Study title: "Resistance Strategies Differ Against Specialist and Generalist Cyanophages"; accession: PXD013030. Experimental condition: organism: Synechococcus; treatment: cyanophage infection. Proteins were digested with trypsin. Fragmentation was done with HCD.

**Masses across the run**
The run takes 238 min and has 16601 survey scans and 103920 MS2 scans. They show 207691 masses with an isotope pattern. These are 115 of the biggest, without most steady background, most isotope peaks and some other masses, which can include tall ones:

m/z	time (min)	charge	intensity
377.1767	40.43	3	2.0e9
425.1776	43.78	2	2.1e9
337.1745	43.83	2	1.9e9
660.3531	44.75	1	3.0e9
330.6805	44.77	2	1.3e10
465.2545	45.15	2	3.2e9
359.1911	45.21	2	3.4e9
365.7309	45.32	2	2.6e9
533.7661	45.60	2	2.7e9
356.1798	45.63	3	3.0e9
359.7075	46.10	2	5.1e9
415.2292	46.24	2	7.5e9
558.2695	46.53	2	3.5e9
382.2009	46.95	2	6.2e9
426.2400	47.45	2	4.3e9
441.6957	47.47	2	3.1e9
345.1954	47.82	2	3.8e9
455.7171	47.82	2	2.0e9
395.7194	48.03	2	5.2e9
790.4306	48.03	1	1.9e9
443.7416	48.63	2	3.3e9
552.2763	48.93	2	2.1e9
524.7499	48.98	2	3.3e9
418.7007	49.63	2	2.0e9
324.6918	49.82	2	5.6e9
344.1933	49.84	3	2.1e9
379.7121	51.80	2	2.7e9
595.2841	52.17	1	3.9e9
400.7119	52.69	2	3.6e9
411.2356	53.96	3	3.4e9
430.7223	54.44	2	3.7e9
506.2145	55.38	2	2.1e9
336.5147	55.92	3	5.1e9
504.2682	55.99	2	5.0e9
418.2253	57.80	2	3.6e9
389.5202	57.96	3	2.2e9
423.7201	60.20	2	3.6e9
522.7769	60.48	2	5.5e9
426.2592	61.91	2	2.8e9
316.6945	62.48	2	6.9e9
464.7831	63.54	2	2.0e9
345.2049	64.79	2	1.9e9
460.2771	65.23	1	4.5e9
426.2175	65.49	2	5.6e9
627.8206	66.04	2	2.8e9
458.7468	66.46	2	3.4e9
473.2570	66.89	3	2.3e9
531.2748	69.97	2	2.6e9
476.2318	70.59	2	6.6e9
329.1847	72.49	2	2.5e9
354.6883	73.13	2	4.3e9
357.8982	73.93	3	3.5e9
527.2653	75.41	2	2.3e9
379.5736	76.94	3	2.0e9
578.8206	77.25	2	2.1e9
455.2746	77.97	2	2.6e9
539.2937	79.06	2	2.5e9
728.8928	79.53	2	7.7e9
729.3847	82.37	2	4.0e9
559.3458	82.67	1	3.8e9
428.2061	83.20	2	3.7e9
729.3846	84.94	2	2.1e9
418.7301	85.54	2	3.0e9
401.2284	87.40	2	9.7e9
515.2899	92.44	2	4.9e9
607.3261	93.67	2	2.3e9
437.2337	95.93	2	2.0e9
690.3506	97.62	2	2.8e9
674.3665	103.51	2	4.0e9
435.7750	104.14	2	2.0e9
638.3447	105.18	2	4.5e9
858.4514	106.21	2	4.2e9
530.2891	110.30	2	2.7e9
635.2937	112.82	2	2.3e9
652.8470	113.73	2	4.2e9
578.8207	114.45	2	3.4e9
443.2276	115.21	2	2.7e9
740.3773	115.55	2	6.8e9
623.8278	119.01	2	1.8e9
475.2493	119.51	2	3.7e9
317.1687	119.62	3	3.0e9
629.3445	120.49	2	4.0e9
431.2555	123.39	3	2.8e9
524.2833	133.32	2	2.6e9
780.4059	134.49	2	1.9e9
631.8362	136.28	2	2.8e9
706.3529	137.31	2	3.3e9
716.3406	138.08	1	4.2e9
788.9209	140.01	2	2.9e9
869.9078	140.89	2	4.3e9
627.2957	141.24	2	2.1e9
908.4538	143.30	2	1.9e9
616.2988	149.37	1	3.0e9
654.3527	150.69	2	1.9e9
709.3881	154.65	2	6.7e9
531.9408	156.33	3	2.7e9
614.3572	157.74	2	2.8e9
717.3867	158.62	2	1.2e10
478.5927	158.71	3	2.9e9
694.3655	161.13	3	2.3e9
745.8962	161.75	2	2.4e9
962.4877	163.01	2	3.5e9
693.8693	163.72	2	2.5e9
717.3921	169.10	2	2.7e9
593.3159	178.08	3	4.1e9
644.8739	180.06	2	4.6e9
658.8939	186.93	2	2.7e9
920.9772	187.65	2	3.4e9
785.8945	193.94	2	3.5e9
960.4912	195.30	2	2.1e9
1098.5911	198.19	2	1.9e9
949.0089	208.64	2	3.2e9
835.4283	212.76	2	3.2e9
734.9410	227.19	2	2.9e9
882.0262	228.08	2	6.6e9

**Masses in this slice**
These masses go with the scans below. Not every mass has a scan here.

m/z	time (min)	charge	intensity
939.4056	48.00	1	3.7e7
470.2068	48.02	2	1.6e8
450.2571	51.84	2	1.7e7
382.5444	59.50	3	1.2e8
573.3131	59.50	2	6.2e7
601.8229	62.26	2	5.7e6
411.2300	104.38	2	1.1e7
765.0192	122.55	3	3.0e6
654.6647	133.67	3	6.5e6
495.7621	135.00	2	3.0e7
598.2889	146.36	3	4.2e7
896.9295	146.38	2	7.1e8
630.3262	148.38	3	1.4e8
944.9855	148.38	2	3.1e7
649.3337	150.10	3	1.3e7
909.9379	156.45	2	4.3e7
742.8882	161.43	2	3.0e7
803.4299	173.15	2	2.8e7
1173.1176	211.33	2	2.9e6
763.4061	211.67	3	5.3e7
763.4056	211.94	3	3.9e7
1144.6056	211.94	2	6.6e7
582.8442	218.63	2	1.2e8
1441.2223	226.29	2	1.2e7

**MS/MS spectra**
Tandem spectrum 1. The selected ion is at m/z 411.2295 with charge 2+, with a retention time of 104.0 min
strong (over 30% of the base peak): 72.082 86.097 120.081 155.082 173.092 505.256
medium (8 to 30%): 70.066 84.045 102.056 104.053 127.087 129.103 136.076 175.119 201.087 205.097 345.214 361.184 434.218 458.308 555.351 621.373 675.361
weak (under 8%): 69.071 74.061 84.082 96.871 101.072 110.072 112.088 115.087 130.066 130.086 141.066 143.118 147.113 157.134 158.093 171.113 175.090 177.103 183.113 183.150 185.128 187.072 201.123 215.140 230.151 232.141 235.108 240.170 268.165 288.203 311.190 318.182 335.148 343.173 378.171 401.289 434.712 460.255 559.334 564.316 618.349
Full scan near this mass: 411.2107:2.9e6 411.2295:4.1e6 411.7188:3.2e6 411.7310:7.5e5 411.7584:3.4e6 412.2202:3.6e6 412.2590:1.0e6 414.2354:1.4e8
Shortlist:
* AEYGLLR | 85%
* something else | 15%
Fragment assignments: 175.119 y1, 288.203 y2, 401.289 y3, 458.308 y4, 621.373 y5, 311.190 y5^2, 201.087 b2, 158.093 y1-NH3, 173.092 a2, 84.045 immonium E-H2O, 86.097 immonium L/I, 102.056 immonium E, 112.088 immonium R-NH3, 136.076 immonium Y
Apparently also in the isolation window: FGIAVC[+57.0215]R (2+), giving 205.097 b2, 318.182 b3, 335.148 y2, 434.218 y3, 505.256 y4, 675.361 y6

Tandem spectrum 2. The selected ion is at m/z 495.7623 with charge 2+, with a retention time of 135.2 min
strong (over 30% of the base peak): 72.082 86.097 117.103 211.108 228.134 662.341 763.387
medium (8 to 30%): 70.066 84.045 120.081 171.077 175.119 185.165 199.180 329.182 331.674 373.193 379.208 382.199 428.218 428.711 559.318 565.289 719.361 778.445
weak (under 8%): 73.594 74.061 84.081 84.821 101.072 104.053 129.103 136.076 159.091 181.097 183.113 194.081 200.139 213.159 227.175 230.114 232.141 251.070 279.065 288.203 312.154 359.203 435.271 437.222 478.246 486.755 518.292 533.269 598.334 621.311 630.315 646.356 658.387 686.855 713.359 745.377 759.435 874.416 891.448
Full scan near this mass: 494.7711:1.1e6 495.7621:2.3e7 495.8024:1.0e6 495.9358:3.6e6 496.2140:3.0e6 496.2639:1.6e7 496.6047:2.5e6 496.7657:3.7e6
Shortlist:
* VQTPWFGR | 99%
Fragment assignments: 175.119 y1, 232.141 y2, 379.208 y3, 565.289 y4, 662.341 y5, 331.674 y5^2, 763.387 y6, 382.199 y6^2, 891.448 y7, 228.134 b2, 329.182 b3, 745.377 y6-H2O, 373.193 y6-H2O^2, 874.416 y7-NH3, 437.222 y7-H2O^2, 211.108 b2-NH3, 312.154 b3-NH3, 200.139 a2, 486.755 prec-H2O^2, 230.114 internal-QT, 70.066 immonium P, 72.082 immonium V, 74.061 immonium T, 84.045 immonium Q-NH3, 101.072 immonium Q, 120.081 immonium F, 159.091 immonium W

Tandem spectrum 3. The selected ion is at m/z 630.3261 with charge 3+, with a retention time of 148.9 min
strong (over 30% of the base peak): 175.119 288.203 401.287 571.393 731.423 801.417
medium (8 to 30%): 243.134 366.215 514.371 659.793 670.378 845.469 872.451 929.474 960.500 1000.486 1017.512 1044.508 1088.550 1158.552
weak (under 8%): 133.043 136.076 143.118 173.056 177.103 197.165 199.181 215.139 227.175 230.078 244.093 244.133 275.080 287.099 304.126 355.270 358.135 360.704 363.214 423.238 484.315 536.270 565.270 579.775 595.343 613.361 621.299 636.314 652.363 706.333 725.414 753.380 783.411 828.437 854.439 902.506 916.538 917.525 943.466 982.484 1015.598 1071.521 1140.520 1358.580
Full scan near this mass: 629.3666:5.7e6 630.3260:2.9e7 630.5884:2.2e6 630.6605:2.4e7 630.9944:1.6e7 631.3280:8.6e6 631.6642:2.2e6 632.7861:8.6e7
Shortlist:
* KLLEEGMAGDNC[+57.0215]GLLLR | 99%
Fragment assignments: 175.119 y1, 288.203 y2, 401.287 y3, 514.371 y4, 571.393 y5, 731.423 y6, 366.215 y6^2, 845.469 y7, 423.238 y7^2, 960.500 y8, 1017.512 y9, 1088.550 y10, 355.270 b3, 484.315 b4, 613.361 b5, 670.378 b6, 801.417 b7, 872.451 b8, 929.474 b9, 1044.508 b10, 1158.552 b11, 579.775 b11^2, 659.793 b12^2, 828.437 y7-NH3, 943.466 y8-NH3, 1000.486 y9-NH3, 1071.521 y10-NH3, 536.270 y10-NH3^2, 595.343 b5-H2O, 652.363 b6-H2O, 783.411 b7-H2O, 854.439 b8-H2O, 1358.580 b13-NH3, 173.056 internal-GD, 199.181 internal-LL-CO, 215.139 internal-LE-CO, 227.175 internal-LL, 230.078 internal-DN, 243.134 internal-LE, 244.093 internal-AGD, 275.080 internal-NC[+57.0215], 287.099 internal-GDN, 358.135 internal-AGDN, 133.043 immonium C(cam)

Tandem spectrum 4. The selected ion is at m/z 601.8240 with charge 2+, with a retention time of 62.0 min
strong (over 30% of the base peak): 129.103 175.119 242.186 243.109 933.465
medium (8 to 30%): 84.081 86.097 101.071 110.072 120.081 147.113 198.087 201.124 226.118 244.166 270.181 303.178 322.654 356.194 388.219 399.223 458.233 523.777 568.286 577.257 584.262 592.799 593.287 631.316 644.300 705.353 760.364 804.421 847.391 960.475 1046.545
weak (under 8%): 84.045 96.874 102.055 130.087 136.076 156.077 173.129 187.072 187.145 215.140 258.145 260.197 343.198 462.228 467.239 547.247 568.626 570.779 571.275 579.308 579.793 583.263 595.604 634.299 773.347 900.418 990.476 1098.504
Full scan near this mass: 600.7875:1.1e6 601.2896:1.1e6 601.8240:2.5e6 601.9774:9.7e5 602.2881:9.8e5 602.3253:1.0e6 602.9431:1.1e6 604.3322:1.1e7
Shortlist:
* [+57.0215]-VLEVKDEASR | 85%
* something else | 15%
Fragment assignments: 175.119 y1, 462.228 y4, 577.257 y5, 705.353 y6, 804.421 y7, 933.465 y8, 467.239 y8^2, 1046.545 y9, 523.777 y9^2, 270.181 b2, 399.223 b3, 458.233 y8-H2O^2, 129.103 a1, 242.186 a2, 343.198 internal-VKD, 84.045 immonium E-H2O, 84.081 immonium K-NH3, 86.097 immonium L/I, 102.055 immonium E

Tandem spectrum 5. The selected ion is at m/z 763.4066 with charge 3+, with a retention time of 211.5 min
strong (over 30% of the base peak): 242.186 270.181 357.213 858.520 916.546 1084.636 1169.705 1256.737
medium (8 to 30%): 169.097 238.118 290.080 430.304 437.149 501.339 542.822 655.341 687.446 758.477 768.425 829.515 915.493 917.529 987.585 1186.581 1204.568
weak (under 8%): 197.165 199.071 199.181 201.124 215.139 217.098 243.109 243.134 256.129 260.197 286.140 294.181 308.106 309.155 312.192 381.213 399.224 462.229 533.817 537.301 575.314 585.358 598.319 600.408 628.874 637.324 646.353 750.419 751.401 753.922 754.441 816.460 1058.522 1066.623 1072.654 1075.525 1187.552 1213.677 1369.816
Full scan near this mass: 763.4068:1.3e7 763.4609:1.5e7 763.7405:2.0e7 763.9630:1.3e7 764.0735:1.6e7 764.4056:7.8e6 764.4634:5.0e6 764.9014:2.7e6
Shortlist:
* LLGGQEGIFC[+57.0215]EPASAASVAGLLK | 99%
Fragment assignments: 260.197 y2, 430.304 y4, 501.339 y5, 600.408 y6, 687.446 y7, 758.477 y8, 829.515 y9, 916.546 y10, 987.585 y11, 1084.636 y12, 542.822 y12^2, 1213.677 y13, 598.319 b6, 655.341 b7, 768.425 b8, 915.493 b9, 1075.525 b10, 1204.568 b11, 242.186 y2-H2O, 1066.623 y12-H2O, 533.817 y12-H2O^2, 750.419 b8-H2O, 751.401 b8-NH3, 199.181 a2, 238.118 internal-PAS-H2O, 243.109 internal-GGQ, 256.129 internal-PAS, 437.149 internal-FC[+57.0215]E

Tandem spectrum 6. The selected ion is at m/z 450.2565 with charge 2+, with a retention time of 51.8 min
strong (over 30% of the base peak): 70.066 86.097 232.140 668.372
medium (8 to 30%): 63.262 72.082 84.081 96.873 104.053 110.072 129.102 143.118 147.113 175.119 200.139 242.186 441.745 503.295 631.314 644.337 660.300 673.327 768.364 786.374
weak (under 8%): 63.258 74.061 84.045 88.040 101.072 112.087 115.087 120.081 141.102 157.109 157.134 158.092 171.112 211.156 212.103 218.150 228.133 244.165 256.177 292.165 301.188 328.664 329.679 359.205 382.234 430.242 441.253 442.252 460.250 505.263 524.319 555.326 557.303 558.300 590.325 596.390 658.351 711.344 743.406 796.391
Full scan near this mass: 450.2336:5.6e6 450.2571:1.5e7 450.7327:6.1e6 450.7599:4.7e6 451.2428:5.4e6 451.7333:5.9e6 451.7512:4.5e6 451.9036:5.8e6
Shortlist:
* RVPLSDGR | 95%
Fragment assignments: 175.119 y1, 232.140 y2, 644.337 y6, 743.406 y7, 256.177 b2, 668.372 b6, 157.109 y1-H2O, 158.092 y1-NH3, 441.253 prec-H2O^2, 441.745 prec-NH3^2, 70.066 immonium P, 72.082 immonium V, 86.097 immonium L/I, 88.040 immonium D, 112.087 immonium R-NH3

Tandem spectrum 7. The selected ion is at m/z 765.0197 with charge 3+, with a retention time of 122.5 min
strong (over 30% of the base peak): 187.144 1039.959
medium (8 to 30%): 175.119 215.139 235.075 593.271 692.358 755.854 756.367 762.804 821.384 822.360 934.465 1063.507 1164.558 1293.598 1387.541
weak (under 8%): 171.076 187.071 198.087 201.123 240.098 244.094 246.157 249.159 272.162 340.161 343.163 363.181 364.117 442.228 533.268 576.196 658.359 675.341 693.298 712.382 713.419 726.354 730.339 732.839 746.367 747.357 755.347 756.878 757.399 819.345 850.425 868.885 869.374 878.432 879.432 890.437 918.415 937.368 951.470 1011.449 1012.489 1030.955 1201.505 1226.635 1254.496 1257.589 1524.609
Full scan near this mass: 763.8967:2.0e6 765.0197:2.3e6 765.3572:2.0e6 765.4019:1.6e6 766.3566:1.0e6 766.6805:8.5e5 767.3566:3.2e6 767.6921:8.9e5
Shortlist:
* TIGGEVVLHGETYDEC[+57.0215]SAEAR | 99%
Fragment assignments: 175.119 y1, 246.157 y2, 533.268 y5, 693.298 y6, 937.368 y8, 1387.541 y12, 1524.609 y13, 762.804 y13^2, 819.345 y14^2, 868.885 y15^2, 918.415 y16^2, 1011.449 y18^2, 1039.959 y19^2, 215.139 b2, 272.162 b3, 1030.955 y19-H2O^2, 187.144 a2, 187.071 internal-GE, 244.094 internal-GGE, 343.163 internal-GGEV

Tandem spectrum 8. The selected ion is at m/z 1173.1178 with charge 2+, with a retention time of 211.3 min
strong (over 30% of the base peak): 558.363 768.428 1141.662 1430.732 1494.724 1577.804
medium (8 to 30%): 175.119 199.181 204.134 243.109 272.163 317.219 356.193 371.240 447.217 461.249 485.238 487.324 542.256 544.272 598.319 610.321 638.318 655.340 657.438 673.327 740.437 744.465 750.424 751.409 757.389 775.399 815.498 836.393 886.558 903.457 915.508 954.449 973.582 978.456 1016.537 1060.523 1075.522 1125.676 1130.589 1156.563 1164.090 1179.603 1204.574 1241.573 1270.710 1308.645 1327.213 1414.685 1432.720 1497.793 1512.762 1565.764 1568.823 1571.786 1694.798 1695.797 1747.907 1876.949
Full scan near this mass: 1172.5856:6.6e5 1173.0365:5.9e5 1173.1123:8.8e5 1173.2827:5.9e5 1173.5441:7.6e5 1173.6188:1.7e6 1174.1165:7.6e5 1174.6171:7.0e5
Shortlist: no peptide assigned

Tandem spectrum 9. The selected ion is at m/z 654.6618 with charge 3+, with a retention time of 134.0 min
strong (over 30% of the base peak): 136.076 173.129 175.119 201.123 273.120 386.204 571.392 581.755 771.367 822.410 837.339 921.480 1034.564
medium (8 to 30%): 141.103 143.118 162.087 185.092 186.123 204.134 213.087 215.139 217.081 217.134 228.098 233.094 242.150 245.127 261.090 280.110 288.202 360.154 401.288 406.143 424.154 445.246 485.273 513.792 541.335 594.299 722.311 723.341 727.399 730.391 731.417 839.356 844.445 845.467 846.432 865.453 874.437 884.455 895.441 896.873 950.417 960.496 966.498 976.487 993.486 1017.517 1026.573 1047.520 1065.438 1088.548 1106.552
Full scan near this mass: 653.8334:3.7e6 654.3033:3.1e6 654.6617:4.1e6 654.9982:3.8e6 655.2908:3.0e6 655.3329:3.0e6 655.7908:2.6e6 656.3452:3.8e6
Relative to scan 3, this peptide measures about 73.01 Da heavier. Recurring here: scan 3's y2, y3, y5, y6, y7, y8, y9 and y10. Shifted by that mass: that scan's b7 to 874.437.
Shortlist:
* [+57.0215]-KLLEEGM[+15.9949]AGDNC[+57.0215]GLLLR | 55%
* K[+57.0215]LLEEGM[+15.9949]AGDNC[+57.0215]GLLLR | 35%
The fragments leave the site open.
Fragment assignments (first sequence): 175.119 y1, 288.202 y2, 401.288 y3, 571.392 y5, 731.417 y6, 845.467 y7, 960.496 y8, 1017.517 y9, 1088.548 y10, 186.123 b1, 541.335 b4, 727.399 b6, 874.437 b7, 141.103 b2-H2O^2

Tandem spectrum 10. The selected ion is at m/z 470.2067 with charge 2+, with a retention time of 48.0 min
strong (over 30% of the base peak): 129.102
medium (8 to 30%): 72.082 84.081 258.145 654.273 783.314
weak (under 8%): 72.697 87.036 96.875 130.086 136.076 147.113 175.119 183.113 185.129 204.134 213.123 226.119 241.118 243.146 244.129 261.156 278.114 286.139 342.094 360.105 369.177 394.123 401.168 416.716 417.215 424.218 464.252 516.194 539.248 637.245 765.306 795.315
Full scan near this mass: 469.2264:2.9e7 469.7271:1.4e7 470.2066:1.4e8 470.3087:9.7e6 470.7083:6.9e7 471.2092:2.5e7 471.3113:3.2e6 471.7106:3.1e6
Shortlist:
* [+57.0215]-VEDDYNK | 85%
* something else | 15%
Fragment assignments: 147.113 y1, 261.156 y2, 424.218 y3, 539.248 y4, 654.273 y5, 783.314 y6, 286.139 b2, 401.168 b3, 516.194 b4, 130.086 y1-NH3, 243.146 y2-H2O, 244.129 y2-NH3, 637.245 y5-NH3, 765.306 y6-H2O, 129.102 a1, 258.145 a2, 278.114 internal-YN, 342.094 internal-EDD-H2O, 360.105 internal-EDD, 394.123 internal-DDY, 72.082 immonium V, 84.081 immonium K-NH3, 136.076 immonium Y

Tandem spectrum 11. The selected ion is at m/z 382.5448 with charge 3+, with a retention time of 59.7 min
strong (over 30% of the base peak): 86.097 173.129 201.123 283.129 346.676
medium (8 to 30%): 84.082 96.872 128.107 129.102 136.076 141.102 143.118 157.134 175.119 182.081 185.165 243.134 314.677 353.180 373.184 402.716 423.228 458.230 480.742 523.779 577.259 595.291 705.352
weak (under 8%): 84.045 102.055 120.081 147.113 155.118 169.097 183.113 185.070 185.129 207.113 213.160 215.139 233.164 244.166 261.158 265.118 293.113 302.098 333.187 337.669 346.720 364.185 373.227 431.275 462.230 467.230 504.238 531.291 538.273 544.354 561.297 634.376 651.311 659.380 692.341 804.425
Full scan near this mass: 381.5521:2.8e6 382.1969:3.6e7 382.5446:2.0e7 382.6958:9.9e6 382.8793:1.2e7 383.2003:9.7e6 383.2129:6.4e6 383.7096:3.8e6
Against scan 4, the neutral mass is about 57.02 Da lighter. Recurring here: that scan's y1, y4, y5, y6, y7, y8^2 and y9^2. Moved by the same mass: scan 4's b2 to 213.160.
Shortlist:
* VLEVKDEASR | 99%
Fragment assignments: 175.119 y1, 333.187 y3, 462.230 y4, 577.259 y5, 705.352 y6, 353.180 y6^2, 804.425 y7, 402.716 y7^2, 467.230 y8^2, 523.779 y9^2, 213.160 b2, 458.230 y8-H2O^2, 185.165 a2, 84.045 immonium E-H2O, 84.082 immonium K-NH3, 86.097 immonium L/I, 102.055 immonium E
Apparently also in the isolation window: APGFM[+15.9949]PK (2+), giving 147.113 y1, 169.097 b2, 244.166 y2, 373.184 b4, 538.273 y4, 595.291 y5, 692.341 y6

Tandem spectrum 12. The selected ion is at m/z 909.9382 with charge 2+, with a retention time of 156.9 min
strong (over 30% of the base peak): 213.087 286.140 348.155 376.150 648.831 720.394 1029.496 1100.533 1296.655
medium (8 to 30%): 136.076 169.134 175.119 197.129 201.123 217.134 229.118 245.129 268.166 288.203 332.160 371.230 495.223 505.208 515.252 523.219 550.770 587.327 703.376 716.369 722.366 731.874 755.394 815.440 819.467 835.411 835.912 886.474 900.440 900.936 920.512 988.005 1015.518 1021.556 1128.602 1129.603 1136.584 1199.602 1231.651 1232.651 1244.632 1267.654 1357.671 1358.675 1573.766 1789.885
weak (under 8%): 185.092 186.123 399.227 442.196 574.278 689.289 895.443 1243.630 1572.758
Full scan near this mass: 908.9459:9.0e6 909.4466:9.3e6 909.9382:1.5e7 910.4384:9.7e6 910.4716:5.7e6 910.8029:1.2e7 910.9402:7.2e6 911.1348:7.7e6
Shortlist:
* [+26.0157]-EGYFPVAPNDTAQDIR | 90%
Fragment assignments: 175.119 y1, 288.203 y2, 703.376 y6, 1029.496 y9, 515.252 y9^2, 1100.533 y10, 550.770 y10^2, 1199.602 y11, 1296.655 y12, 648.831 y12^2, 722.366 y13^2, 213.087 b2, 376.150 b3, 523.219 b4, 505.208 b4-H2O, 185.092 a2, 348.155 a3, 495.223 a4, 900.936 prec-H2O^2, 169.134 internal-PV-CO, 197.129 internal-PV, 201.123 internal-DI-CO, 217.134 internal-FP-CO, 229.118 internal-DI, 245.129 internal-FP, 268.166 internal-PVA, 136.076 immonium Y

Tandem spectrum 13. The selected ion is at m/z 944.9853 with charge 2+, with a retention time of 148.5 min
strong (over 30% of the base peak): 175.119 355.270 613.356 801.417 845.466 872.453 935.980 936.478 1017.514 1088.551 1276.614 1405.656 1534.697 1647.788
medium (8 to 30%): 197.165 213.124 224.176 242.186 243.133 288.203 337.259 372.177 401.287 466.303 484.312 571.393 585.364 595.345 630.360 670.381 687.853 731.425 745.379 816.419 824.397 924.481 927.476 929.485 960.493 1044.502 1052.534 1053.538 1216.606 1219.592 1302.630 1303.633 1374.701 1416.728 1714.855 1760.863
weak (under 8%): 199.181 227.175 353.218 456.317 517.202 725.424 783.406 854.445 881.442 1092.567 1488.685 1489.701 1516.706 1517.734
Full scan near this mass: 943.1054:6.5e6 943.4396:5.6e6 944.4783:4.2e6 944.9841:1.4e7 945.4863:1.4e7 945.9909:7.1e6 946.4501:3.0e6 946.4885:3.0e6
The same neutral mass as scan 3, in a different charge state and at about the same time. Recurring here: scan 3's y2, y3, y5, y6, y7, y8, y9 and y10.
Shortlist:
* KLLEEGMAGDNC[+57.0215]GLLLR | 99%
Fragment assignments: 175.119 y1, 288.203 y2, 401.287 y3, 571.393 y5, 731.425 y6, 845.466 y7, 960.493 y8, 1017.514 y9, 1088.551 y10, 1219.592 y11, 1276.614 y12, 1405.656 y13, 1534.697 y14, 1647.788 y15, 824.397 y15^2, 1760.863 y16, 242.186 b2, 355.270 b3, 484.312 b4, 613.356 b5, 670.381 b6, 801.417 b7, 872.453 b8, 1044.502 b10, 1488.685 b14, 1714.855 b16, 224.176 b2-H2O, 337.259 b3-H2O, 466.303 b4-H2O, 595.345 b5-H2O, 783.406 b7-H2O, 854.445 b8-H2O, 456.317 a4, 585.364 a5, 935.980 prec-H2O^2, 936.478 prec-NH3^2, 199.181 internal-LL-CO, 227.175 internal-LL, 243.133 internal-LE, 372.177 internal-LEE, 1489.701 b14 isotope

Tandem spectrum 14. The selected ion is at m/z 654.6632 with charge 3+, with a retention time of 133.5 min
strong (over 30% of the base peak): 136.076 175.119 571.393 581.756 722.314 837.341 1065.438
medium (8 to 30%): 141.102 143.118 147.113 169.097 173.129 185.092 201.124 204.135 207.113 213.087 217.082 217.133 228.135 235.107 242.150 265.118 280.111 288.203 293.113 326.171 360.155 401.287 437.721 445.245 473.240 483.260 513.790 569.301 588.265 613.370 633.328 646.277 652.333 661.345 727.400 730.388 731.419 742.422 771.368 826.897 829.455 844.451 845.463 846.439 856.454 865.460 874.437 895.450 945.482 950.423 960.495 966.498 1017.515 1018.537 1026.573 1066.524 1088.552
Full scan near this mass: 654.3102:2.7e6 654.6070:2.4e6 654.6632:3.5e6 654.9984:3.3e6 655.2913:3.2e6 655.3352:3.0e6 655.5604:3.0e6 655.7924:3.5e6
Shortlist:
* [+57.0215]-KLLEEGM[+15.9949]AGDNC[+57.0215]GLLLR | 45%
* K[+57.0215]LLEEGM[+15.9949]AGDNC[+57.0215]GLLLR | 25%
* something else | 30%
The fragments leave the site open.
Fragment assignments (first sequence): 175.119 y1, 288.203 y2, 401.287 y3, 571.393 y5, 731.419 y6, 845.463 y7, 960.495 y8, 1017.515 y9, 1088.552 y10, 727.400 b6, 874.437 b7, 437.721 b7^2, 473.240 b8^2, 141.102 b2-H2O^2, 846.439 a7, 633.328 prec-CH4SO^3

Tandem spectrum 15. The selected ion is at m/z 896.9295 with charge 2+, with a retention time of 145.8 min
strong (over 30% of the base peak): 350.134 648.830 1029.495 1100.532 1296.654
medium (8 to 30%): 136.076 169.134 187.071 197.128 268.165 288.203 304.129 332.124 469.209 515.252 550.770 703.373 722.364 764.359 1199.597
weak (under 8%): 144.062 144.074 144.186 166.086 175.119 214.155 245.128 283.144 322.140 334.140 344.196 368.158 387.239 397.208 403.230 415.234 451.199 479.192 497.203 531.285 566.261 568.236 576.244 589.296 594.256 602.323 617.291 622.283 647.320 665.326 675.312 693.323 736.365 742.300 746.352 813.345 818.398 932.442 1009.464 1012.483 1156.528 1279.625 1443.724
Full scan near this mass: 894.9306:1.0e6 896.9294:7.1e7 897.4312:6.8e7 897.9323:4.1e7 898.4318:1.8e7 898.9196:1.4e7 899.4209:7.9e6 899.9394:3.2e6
Against scan 12, the neutral mass is about 26.02 Da lighter. Recurring here: that scan's y9, y9^2, y10, y10^2, y11, y12, y12^2 and y13^2. Shifted by that mass: scan 12's b2 to 187.071, b3 to 350.134, b4 to 497.203.
Shortlist:
* EGYFPVAPNDTAQDIR | 99%
Fragment assignments: 175.119 y1, 288.203 y2, 403.230 y3, 531.285 y4, 602.323 y5, 703.373 y6, 818.398 y7, 932.442 y8, 1029.495 y9, 515.252 y9^2, 1100.532 y10, 550.770 y10^2, 1199.597 y11, 1296.654 y12, 648.830 y12^2, 1443.724 y13, 722.364 y13^2, 187.071 b2, 350.134 b3, 497.203 b4, 594.256 b5, 693.323 b6, 764.359 b7, 1279.625 y12-NH3, 332.124 b3-H2O, 479.192 b4-H2O, 576.244 b5-H2O, 675.312 b6-H2O, 746.352 b7-H2O, 322.140 a3, 469.209 a4, 566.261 a5, 665.326 a6, 736.365 a7, 169.134 internal-PV-CO, 197.128 internal-PV, 245.128 internal-FP, 268.165 internal-PVA, 344.196 internal-FPV, 368.158 internal-GYF, 415.234 internal-FPVA, 136.076 immonium Y

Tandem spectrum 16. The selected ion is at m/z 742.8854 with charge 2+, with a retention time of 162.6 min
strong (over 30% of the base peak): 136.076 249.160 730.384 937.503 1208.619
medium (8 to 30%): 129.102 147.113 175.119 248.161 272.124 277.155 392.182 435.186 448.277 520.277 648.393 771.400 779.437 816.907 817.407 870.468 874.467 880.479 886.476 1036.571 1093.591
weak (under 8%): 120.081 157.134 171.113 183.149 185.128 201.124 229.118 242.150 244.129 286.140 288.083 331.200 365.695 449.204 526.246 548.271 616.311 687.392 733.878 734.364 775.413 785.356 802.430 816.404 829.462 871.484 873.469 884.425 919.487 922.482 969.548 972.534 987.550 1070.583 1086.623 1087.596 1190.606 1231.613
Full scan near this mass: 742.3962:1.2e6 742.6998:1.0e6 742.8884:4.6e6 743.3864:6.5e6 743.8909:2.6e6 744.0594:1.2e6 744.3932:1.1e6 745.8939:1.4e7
Shortlist:
* YIDGVGTMSLSITK | 99%
Fragment assignments: 147.113 y1, 248.161 y2, 448.277 y4, 648.393 y6, 779.437 y7, 880.479 y8, 937.503 y9, 1036.571 y10, 1093.591 y11, 1208.619 y12, 277.155 b2, 392.182 b3, 449.204 b4, 548.271 b5, 129.102 y1-H2O, 919.487 y9-H2O, 1190.606 y12-H2O, 249.160 a2, 520.277 a5, 733.878 prec-H2O^2, 201.124 internal-SL, 229.118 internal-ID, 272.124 internal-DGV, 286.140 internal-IDG, 136.076 immonium Y

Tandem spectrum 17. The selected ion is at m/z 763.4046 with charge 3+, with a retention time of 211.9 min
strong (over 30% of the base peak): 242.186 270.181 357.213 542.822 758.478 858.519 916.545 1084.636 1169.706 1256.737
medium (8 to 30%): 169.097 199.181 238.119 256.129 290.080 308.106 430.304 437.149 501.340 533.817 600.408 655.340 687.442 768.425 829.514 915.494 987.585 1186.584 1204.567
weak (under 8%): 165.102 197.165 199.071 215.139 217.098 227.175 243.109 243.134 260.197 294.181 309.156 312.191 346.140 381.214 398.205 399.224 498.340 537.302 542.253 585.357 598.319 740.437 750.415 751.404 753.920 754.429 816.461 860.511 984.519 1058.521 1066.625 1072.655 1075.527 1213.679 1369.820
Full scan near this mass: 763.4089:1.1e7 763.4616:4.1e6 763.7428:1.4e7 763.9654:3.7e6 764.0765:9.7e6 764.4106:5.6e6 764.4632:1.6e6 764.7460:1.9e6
Same precursor as scan 5 and at about the same time. Recurring here: scan 5's y7, y8, y9, y10, y11, y12, y12^2 and y13.
Shortlist:
* LLGGQEGIFC[+57.0215]EPASAASVAGLLK | 99%
Fragment assignments: 260.197 y2, 430.304 y4, 501.340 y5, 600.408 y6, 687.442 y7, 758.478 y8, 829.514 y9, 916.545 y10, 987.585 y11, 1084.636 y12, 542.822 y12^2, 1213.679 y13, 227.175 b2, 598.319 b6, 655.340 b7, 768.425 b8, 915.494 b9, 1075.527 b10, 1204.567 b11, 242.186 y2-H2O, 1066.625 y12-H2O, 533.817 y12-H2O^2, 750.415 b8-H2O, 751.404 b8-NH3, 199.181 a2, 238.119 internal-PAS-H2O, 243.109 internal-GGQ, 256.129 internal-PAS, 398.205 internal-PASAA, 437.149 internal-FC[+57.0215]E

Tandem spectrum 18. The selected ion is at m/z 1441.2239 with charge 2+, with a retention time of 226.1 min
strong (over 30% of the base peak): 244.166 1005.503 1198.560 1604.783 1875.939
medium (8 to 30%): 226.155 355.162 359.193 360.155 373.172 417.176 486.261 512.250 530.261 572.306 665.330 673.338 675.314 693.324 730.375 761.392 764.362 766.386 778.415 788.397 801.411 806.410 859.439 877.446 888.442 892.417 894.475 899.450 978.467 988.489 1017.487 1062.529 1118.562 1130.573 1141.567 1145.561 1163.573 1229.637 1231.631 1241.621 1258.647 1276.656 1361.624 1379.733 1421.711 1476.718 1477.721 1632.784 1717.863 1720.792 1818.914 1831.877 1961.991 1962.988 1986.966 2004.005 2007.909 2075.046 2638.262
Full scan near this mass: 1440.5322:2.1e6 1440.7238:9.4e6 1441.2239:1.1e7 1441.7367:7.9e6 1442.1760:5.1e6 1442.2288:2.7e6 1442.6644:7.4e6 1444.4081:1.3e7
Shortlist:
* LGPFDYLAQGTLYPDVIESAGTNVDPK isolated at M+1 | 98%
Fragment assignments: 244.166 y2, 359.193 y3, 572.306 y5, 730.375 y7, 801.411 y8, 888.442 y9, 1017.487 y10, 1130.573 y11, 1229.637 y12, 1604.783 y15, 1717.863 y16, 859.439 y16^2, 1818.914 y17, 1875.939 y18, 2004.005 y19, 2075.046 y20, 530.261 b5, 693.324 b6, 806.410 b7, 877.446 b8, 1005.503 b9, 1062.529 b10, 1163.573 b11, 1276.656 b12, 226.155 y2-H2O, 1986.966 y19-NH3, 512.250 b5-H2O, 675.314 b6-H2O, 788.397 b7-H2O, 988.489 b9-NH3, 1145.561 b11-H2O, 1258.647 b12-H2O, 1421.711 b13-H2O, 665.330 a6, 778.415 a7, 360.155 internal-PFD, 417.176 internal-GPFD

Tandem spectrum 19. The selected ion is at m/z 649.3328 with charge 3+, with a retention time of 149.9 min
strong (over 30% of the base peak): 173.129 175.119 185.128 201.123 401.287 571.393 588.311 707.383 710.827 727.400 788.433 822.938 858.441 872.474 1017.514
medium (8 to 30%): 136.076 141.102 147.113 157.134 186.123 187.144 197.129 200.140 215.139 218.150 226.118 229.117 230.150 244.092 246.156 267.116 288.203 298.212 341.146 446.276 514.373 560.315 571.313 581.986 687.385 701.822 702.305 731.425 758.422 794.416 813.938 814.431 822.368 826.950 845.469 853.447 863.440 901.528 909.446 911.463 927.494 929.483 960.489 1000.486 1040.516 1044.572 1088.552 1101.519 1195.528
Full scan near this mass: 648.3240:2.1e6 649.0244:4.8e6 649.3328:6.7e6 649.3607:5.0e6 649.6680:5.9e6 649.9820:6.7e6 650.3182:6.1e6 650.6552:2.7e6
Shortlist:
* K[+57.0215]LLEEGMAGDNC[+57.0215]GLLLR | 40%
* [+57.0215]-KLLEEGMAGDNC[+57.0215]GLLLR | 30%
* something else | 30%
The fragments leave the site open.
Fragment assignments (first sequence): 175.119 y1, 288.203 y2, 401.287 y3, 514.373 y4, 571.393 y5, 731.425 y6, 845.469 y7, 960.489 y8, 1017.514 y9, 1088.552 y10, 727.400 b6, 858.441 b7, 929.483 b8, 1101.519 b10, 1000.486 y9-NH3, 141.102 b2-H2O^2, 911.463 b8-H2O, 244.092 internal-AGD

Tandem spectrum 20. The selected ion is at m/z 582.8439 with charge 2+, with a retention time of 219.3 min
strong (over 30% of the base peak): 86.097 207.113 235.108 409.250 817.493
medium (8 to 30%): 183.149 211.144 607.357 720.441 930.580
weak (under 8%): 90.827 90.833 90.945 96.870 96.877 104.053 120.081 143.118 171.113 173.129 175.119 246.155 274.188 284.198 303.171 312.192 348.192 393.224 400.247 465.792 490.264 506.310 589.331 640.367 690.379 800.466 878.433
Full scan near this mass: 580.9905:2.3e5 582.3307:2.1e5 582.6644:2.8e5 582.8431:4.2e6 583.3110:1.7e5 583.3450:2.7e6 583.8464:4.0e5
Shortlist:
* SFLPITLFAR | 99%
Fragment assignments: 175.119 y1, 246.155 y2, 393.224 y3, 506.310 y4, 607.357 y5, 720.441 y6, 817.493 y7, 409.250 y7^2, 930.580 y8, 465.792 y8^2, 235.108 b2, 348.192 b3, 800.466 y7-NH3, 400.247 y7-H2O^2, 207.113 a2, 183.149 internal-LP-CO, 211.144 internal-LP, 312.192 internal-PIT, 86.097 immonium L/I, 120.081 immonium F

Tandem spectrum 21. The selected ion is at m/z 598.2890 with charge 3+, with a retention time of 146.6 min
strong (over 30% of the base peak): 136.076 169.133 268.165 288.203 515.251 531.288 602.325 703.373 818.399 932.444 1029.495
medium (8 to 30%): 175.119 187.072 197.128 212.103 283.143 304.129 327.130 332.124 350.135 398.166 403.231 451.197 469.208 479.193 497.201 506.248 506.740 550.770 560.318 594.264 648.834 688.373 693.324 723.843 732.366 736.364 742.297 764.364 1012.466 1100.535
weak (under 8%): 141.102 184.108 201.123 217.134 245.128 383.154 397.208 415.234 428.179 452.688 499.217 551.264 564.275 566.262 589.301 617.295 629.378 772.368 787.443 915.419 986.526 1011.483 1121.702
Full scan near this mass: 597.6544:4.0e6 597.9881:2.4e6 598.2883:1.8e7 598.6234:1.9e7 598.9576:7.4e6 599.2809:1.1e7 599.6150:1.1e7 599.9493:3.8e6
Same neutral mass as scan 15, in a different charge state. Recurring here: scan 15's y6, y7, y8, y9, y9^2, y10, y10^2 and y12^2.
Shortlist:
* EGYFPVAPNDTAQDIR | 99%
Fragment assignments: 175.119 y1, 288.203 y2, 403.231 y3, 531.288 y4, 602.325 y5, 703.373 y6, 818.399 y7, 932.444 y8, 1029.495 y9, 515.251 y9^2, 1100.535 y10, 550.770 y10^2, 648.834 y12^2, 187.072 b2, 350.135 b3, 497.201 b4, 693.324 b6, 764.364 b7, 915.419 y8-NH3, 1011.483 y9-H2O, 1012.466 y9-NH3, 506.248 y9-H2O^2, 506.740 y9-NH3^2, 332.124 b3-H2O, 479.193 b4-H2O, 469.208 a4, 736.364 a7, 169.133 internal-PV-CO, 184.108 internal-PN-CO, 197.128 internal-PV, 212.103 internal-PN, 217.134 internal-FP-CO, 245.128 internal-FP, 268.165 internal-PVA, 283.143 internal-APN, 327.130 internal-PND, 398.166 internal-APND, 415.234 internal-FPVA, 428.179 internal-PNDT, 499.217 internal-PNDTA, 136.076 immonium Y

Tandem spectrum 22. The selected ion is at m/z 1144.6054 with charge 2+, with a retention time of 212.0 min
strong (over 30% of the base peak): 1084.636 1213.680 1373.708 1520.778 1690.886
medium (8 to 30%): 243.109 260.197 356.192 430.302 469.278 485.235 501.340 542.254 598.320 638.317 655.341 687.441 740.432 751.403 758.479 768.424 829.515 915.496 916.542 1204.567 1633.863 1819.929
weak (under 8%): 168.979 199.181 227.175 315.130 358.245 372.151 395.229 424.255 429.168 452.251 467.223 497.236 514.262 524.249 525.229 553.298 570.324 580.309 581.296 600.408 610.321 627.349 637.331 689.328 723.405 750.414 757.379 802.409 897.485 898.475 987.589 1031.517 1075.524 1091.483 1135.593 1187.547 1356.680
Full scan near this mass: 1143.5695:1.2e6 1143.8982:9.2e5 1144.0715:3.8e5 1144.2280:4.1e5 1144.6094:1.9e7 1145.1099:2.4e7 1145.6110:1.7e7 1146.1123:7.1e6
Same neutral mass as scan 5, in a different charge state. Recurring here: that scan's y6, y7, y8, y9, y10, y11, y12 and y13.
Shortlist:
* LLGGQEGIFC[+57.0215]EPASAASVAGLLK | 99%
Fragment assignments: 260.197 y2, 430.302 y4, 501.340 y5, 600.408 y6, 687.441 y7, 758.479 y8, 829.515 y9, 916.542 y10, 987.589 y11, 1084.636 y12, 1213.680 y13, 1373.708 y14, 1520.778 y15, 1633.863 y16, 1690.886 y17, 1819.929 y18, 1031.517 y21^2, 227.175 b2, 469.278 b5, 598.320 b6, 655.341 b7, 768.424 b8, 915.496 b9, 1075.524 b10, 1204.567 b11, 1356.680 y14-NH3, 452.251 b5-NH3, 580.309 b6-H2O, 581.296 b6-NH3, 637.331 b7-H2O, 638.317 b7-NH3, 750.414 b8-H2O, 751.403 b8-NH3, 897.485 b9-H2O, 898.475 b9-NH3, 1187.547 b11-NH3, 199.181 a2, 570.324 a6, 627.349 a7, 740.432 a8, 1135.593 prec-H2O^2, 243.109 internal-GGQ, 315.130 internal-GQE, 356.192 internal-LGGQ, 372.151 internal-GGQE, 485.235 internal-PASAAS

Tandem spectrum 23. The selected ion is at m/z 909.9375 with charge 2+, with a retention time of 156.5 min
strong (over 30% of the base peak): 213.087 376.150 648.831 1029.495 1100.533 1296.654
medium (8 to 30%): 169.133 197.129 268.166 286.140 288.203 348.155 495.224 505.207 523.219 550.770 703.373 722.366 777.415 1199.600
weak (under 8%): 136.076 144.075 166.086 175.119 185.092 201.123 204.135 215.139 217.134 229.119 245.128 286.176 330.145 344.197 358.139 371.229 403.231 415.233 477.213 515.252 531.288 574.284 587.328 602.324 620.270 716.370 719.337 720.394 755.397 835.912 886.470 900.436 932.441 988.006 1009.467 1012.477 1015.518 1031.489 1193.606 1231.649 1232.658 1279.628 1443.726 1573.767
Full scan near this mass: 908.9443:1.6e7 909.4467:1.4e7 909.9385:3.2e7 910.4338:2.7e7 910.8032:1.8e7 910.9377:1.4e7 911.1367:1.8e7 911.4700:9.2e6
The same precursor as scan 12 and at about the same time. The peaks in common include that scan's y9, y9^2, y10, y10^2, y11, y12, y12^2 and y13^2.
Shortlist:
* [+26.0157]-EGYFPVAPNDTAQDIR | 90%
Fragment assignments: 175.119 y1, 288.203 y2, 403.231 y3, 531.288 y4, 602.324 y5, 703.373 y6, 932.441 y8, 1029.495 y9, 515.252 y9^2, 1100.533 y10, 550.770 y10^2, 1199.600 y11, 1296.654 y12, 648.831 y12^2, 1443.726 y13, 722.366 y13^2, 213.087 b2, 376.150 b3, 523.219 b4, 620.270 b5, 719.337 b6, 1012.477 y9-NH3, 1279.628 y12-NH3, 358.139 b3-H2O, 505.207 b4-H2O, 185.092 a2, 348.155 a3, 495.224 a4, 169.133 internal-PV-CO, 197.129 internal-PV, 201.123 internal-DI-CO, 217.134 internal-FP-CO, 229.119 internal-DI, 245.128 internal-FP, 268.166 internal-PVA, 344.197 internal-FPV, 415.233 internal-FPVA, 136.076 immonium Y

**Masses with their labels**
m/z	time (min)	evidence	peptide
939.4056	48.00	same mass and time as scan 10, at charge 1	[+57.0215]-VEDDYNK
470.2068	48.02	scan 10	[+57.0215]-VEDDYNK
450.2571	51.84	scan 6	RVPLSDGR
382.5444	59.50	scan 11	VLEVKDEASR
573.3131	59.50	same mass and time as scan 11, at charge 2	VLEVKDEASR
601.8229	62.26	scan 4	[+57.0215]-VLEVKDEASR
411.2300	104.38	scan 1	AEYGLLR
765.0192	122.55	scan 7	TIGGEVVLHGETYDEC[+57.0215]SAEAR
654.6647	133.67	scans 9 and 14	[+57.0215]-KLLEEGM[+15.9949]AGDNC[+57.0215]GLLLR (site uncertain)
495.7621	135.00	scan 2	VQTPWFGR
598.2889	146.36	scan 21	EGYFPVAPNDTAQDIR
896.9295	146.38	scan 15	EGYFPVAPNDTAQDIR
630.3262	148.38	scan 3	KLLEEGMAGDNC[+57.0215]GLLLR
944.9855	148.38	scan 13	KLLEEGMAGDNC[+57.0215]GLLLR
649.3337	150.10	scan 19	K[+57.0215]LLEEGMAGDNC[+57.0215]GLLLR (only a guess)
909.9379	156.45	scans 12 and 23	[+26.0157]-EGYFPVAPNDTAQDIR
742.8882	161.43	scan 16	YIDGVGTMSLSITK
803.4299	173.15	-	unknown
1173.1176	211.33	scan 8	unknown
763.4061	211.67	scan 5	LLGGQEGIFC[+57.0215]EPASAASVAGLLK
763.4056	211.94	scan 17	LLGGQEGIFC[+57.0215]EPASAASVAGLLK
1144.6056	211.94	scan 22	LLGGQEGIFC[+57.0215]EPASAASVAGLLK
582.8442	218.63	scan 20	SFLPITLFAR
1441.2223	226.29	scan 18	LGPFDYLAQGTLYPDVIESAGTNVDPK isolated at M+1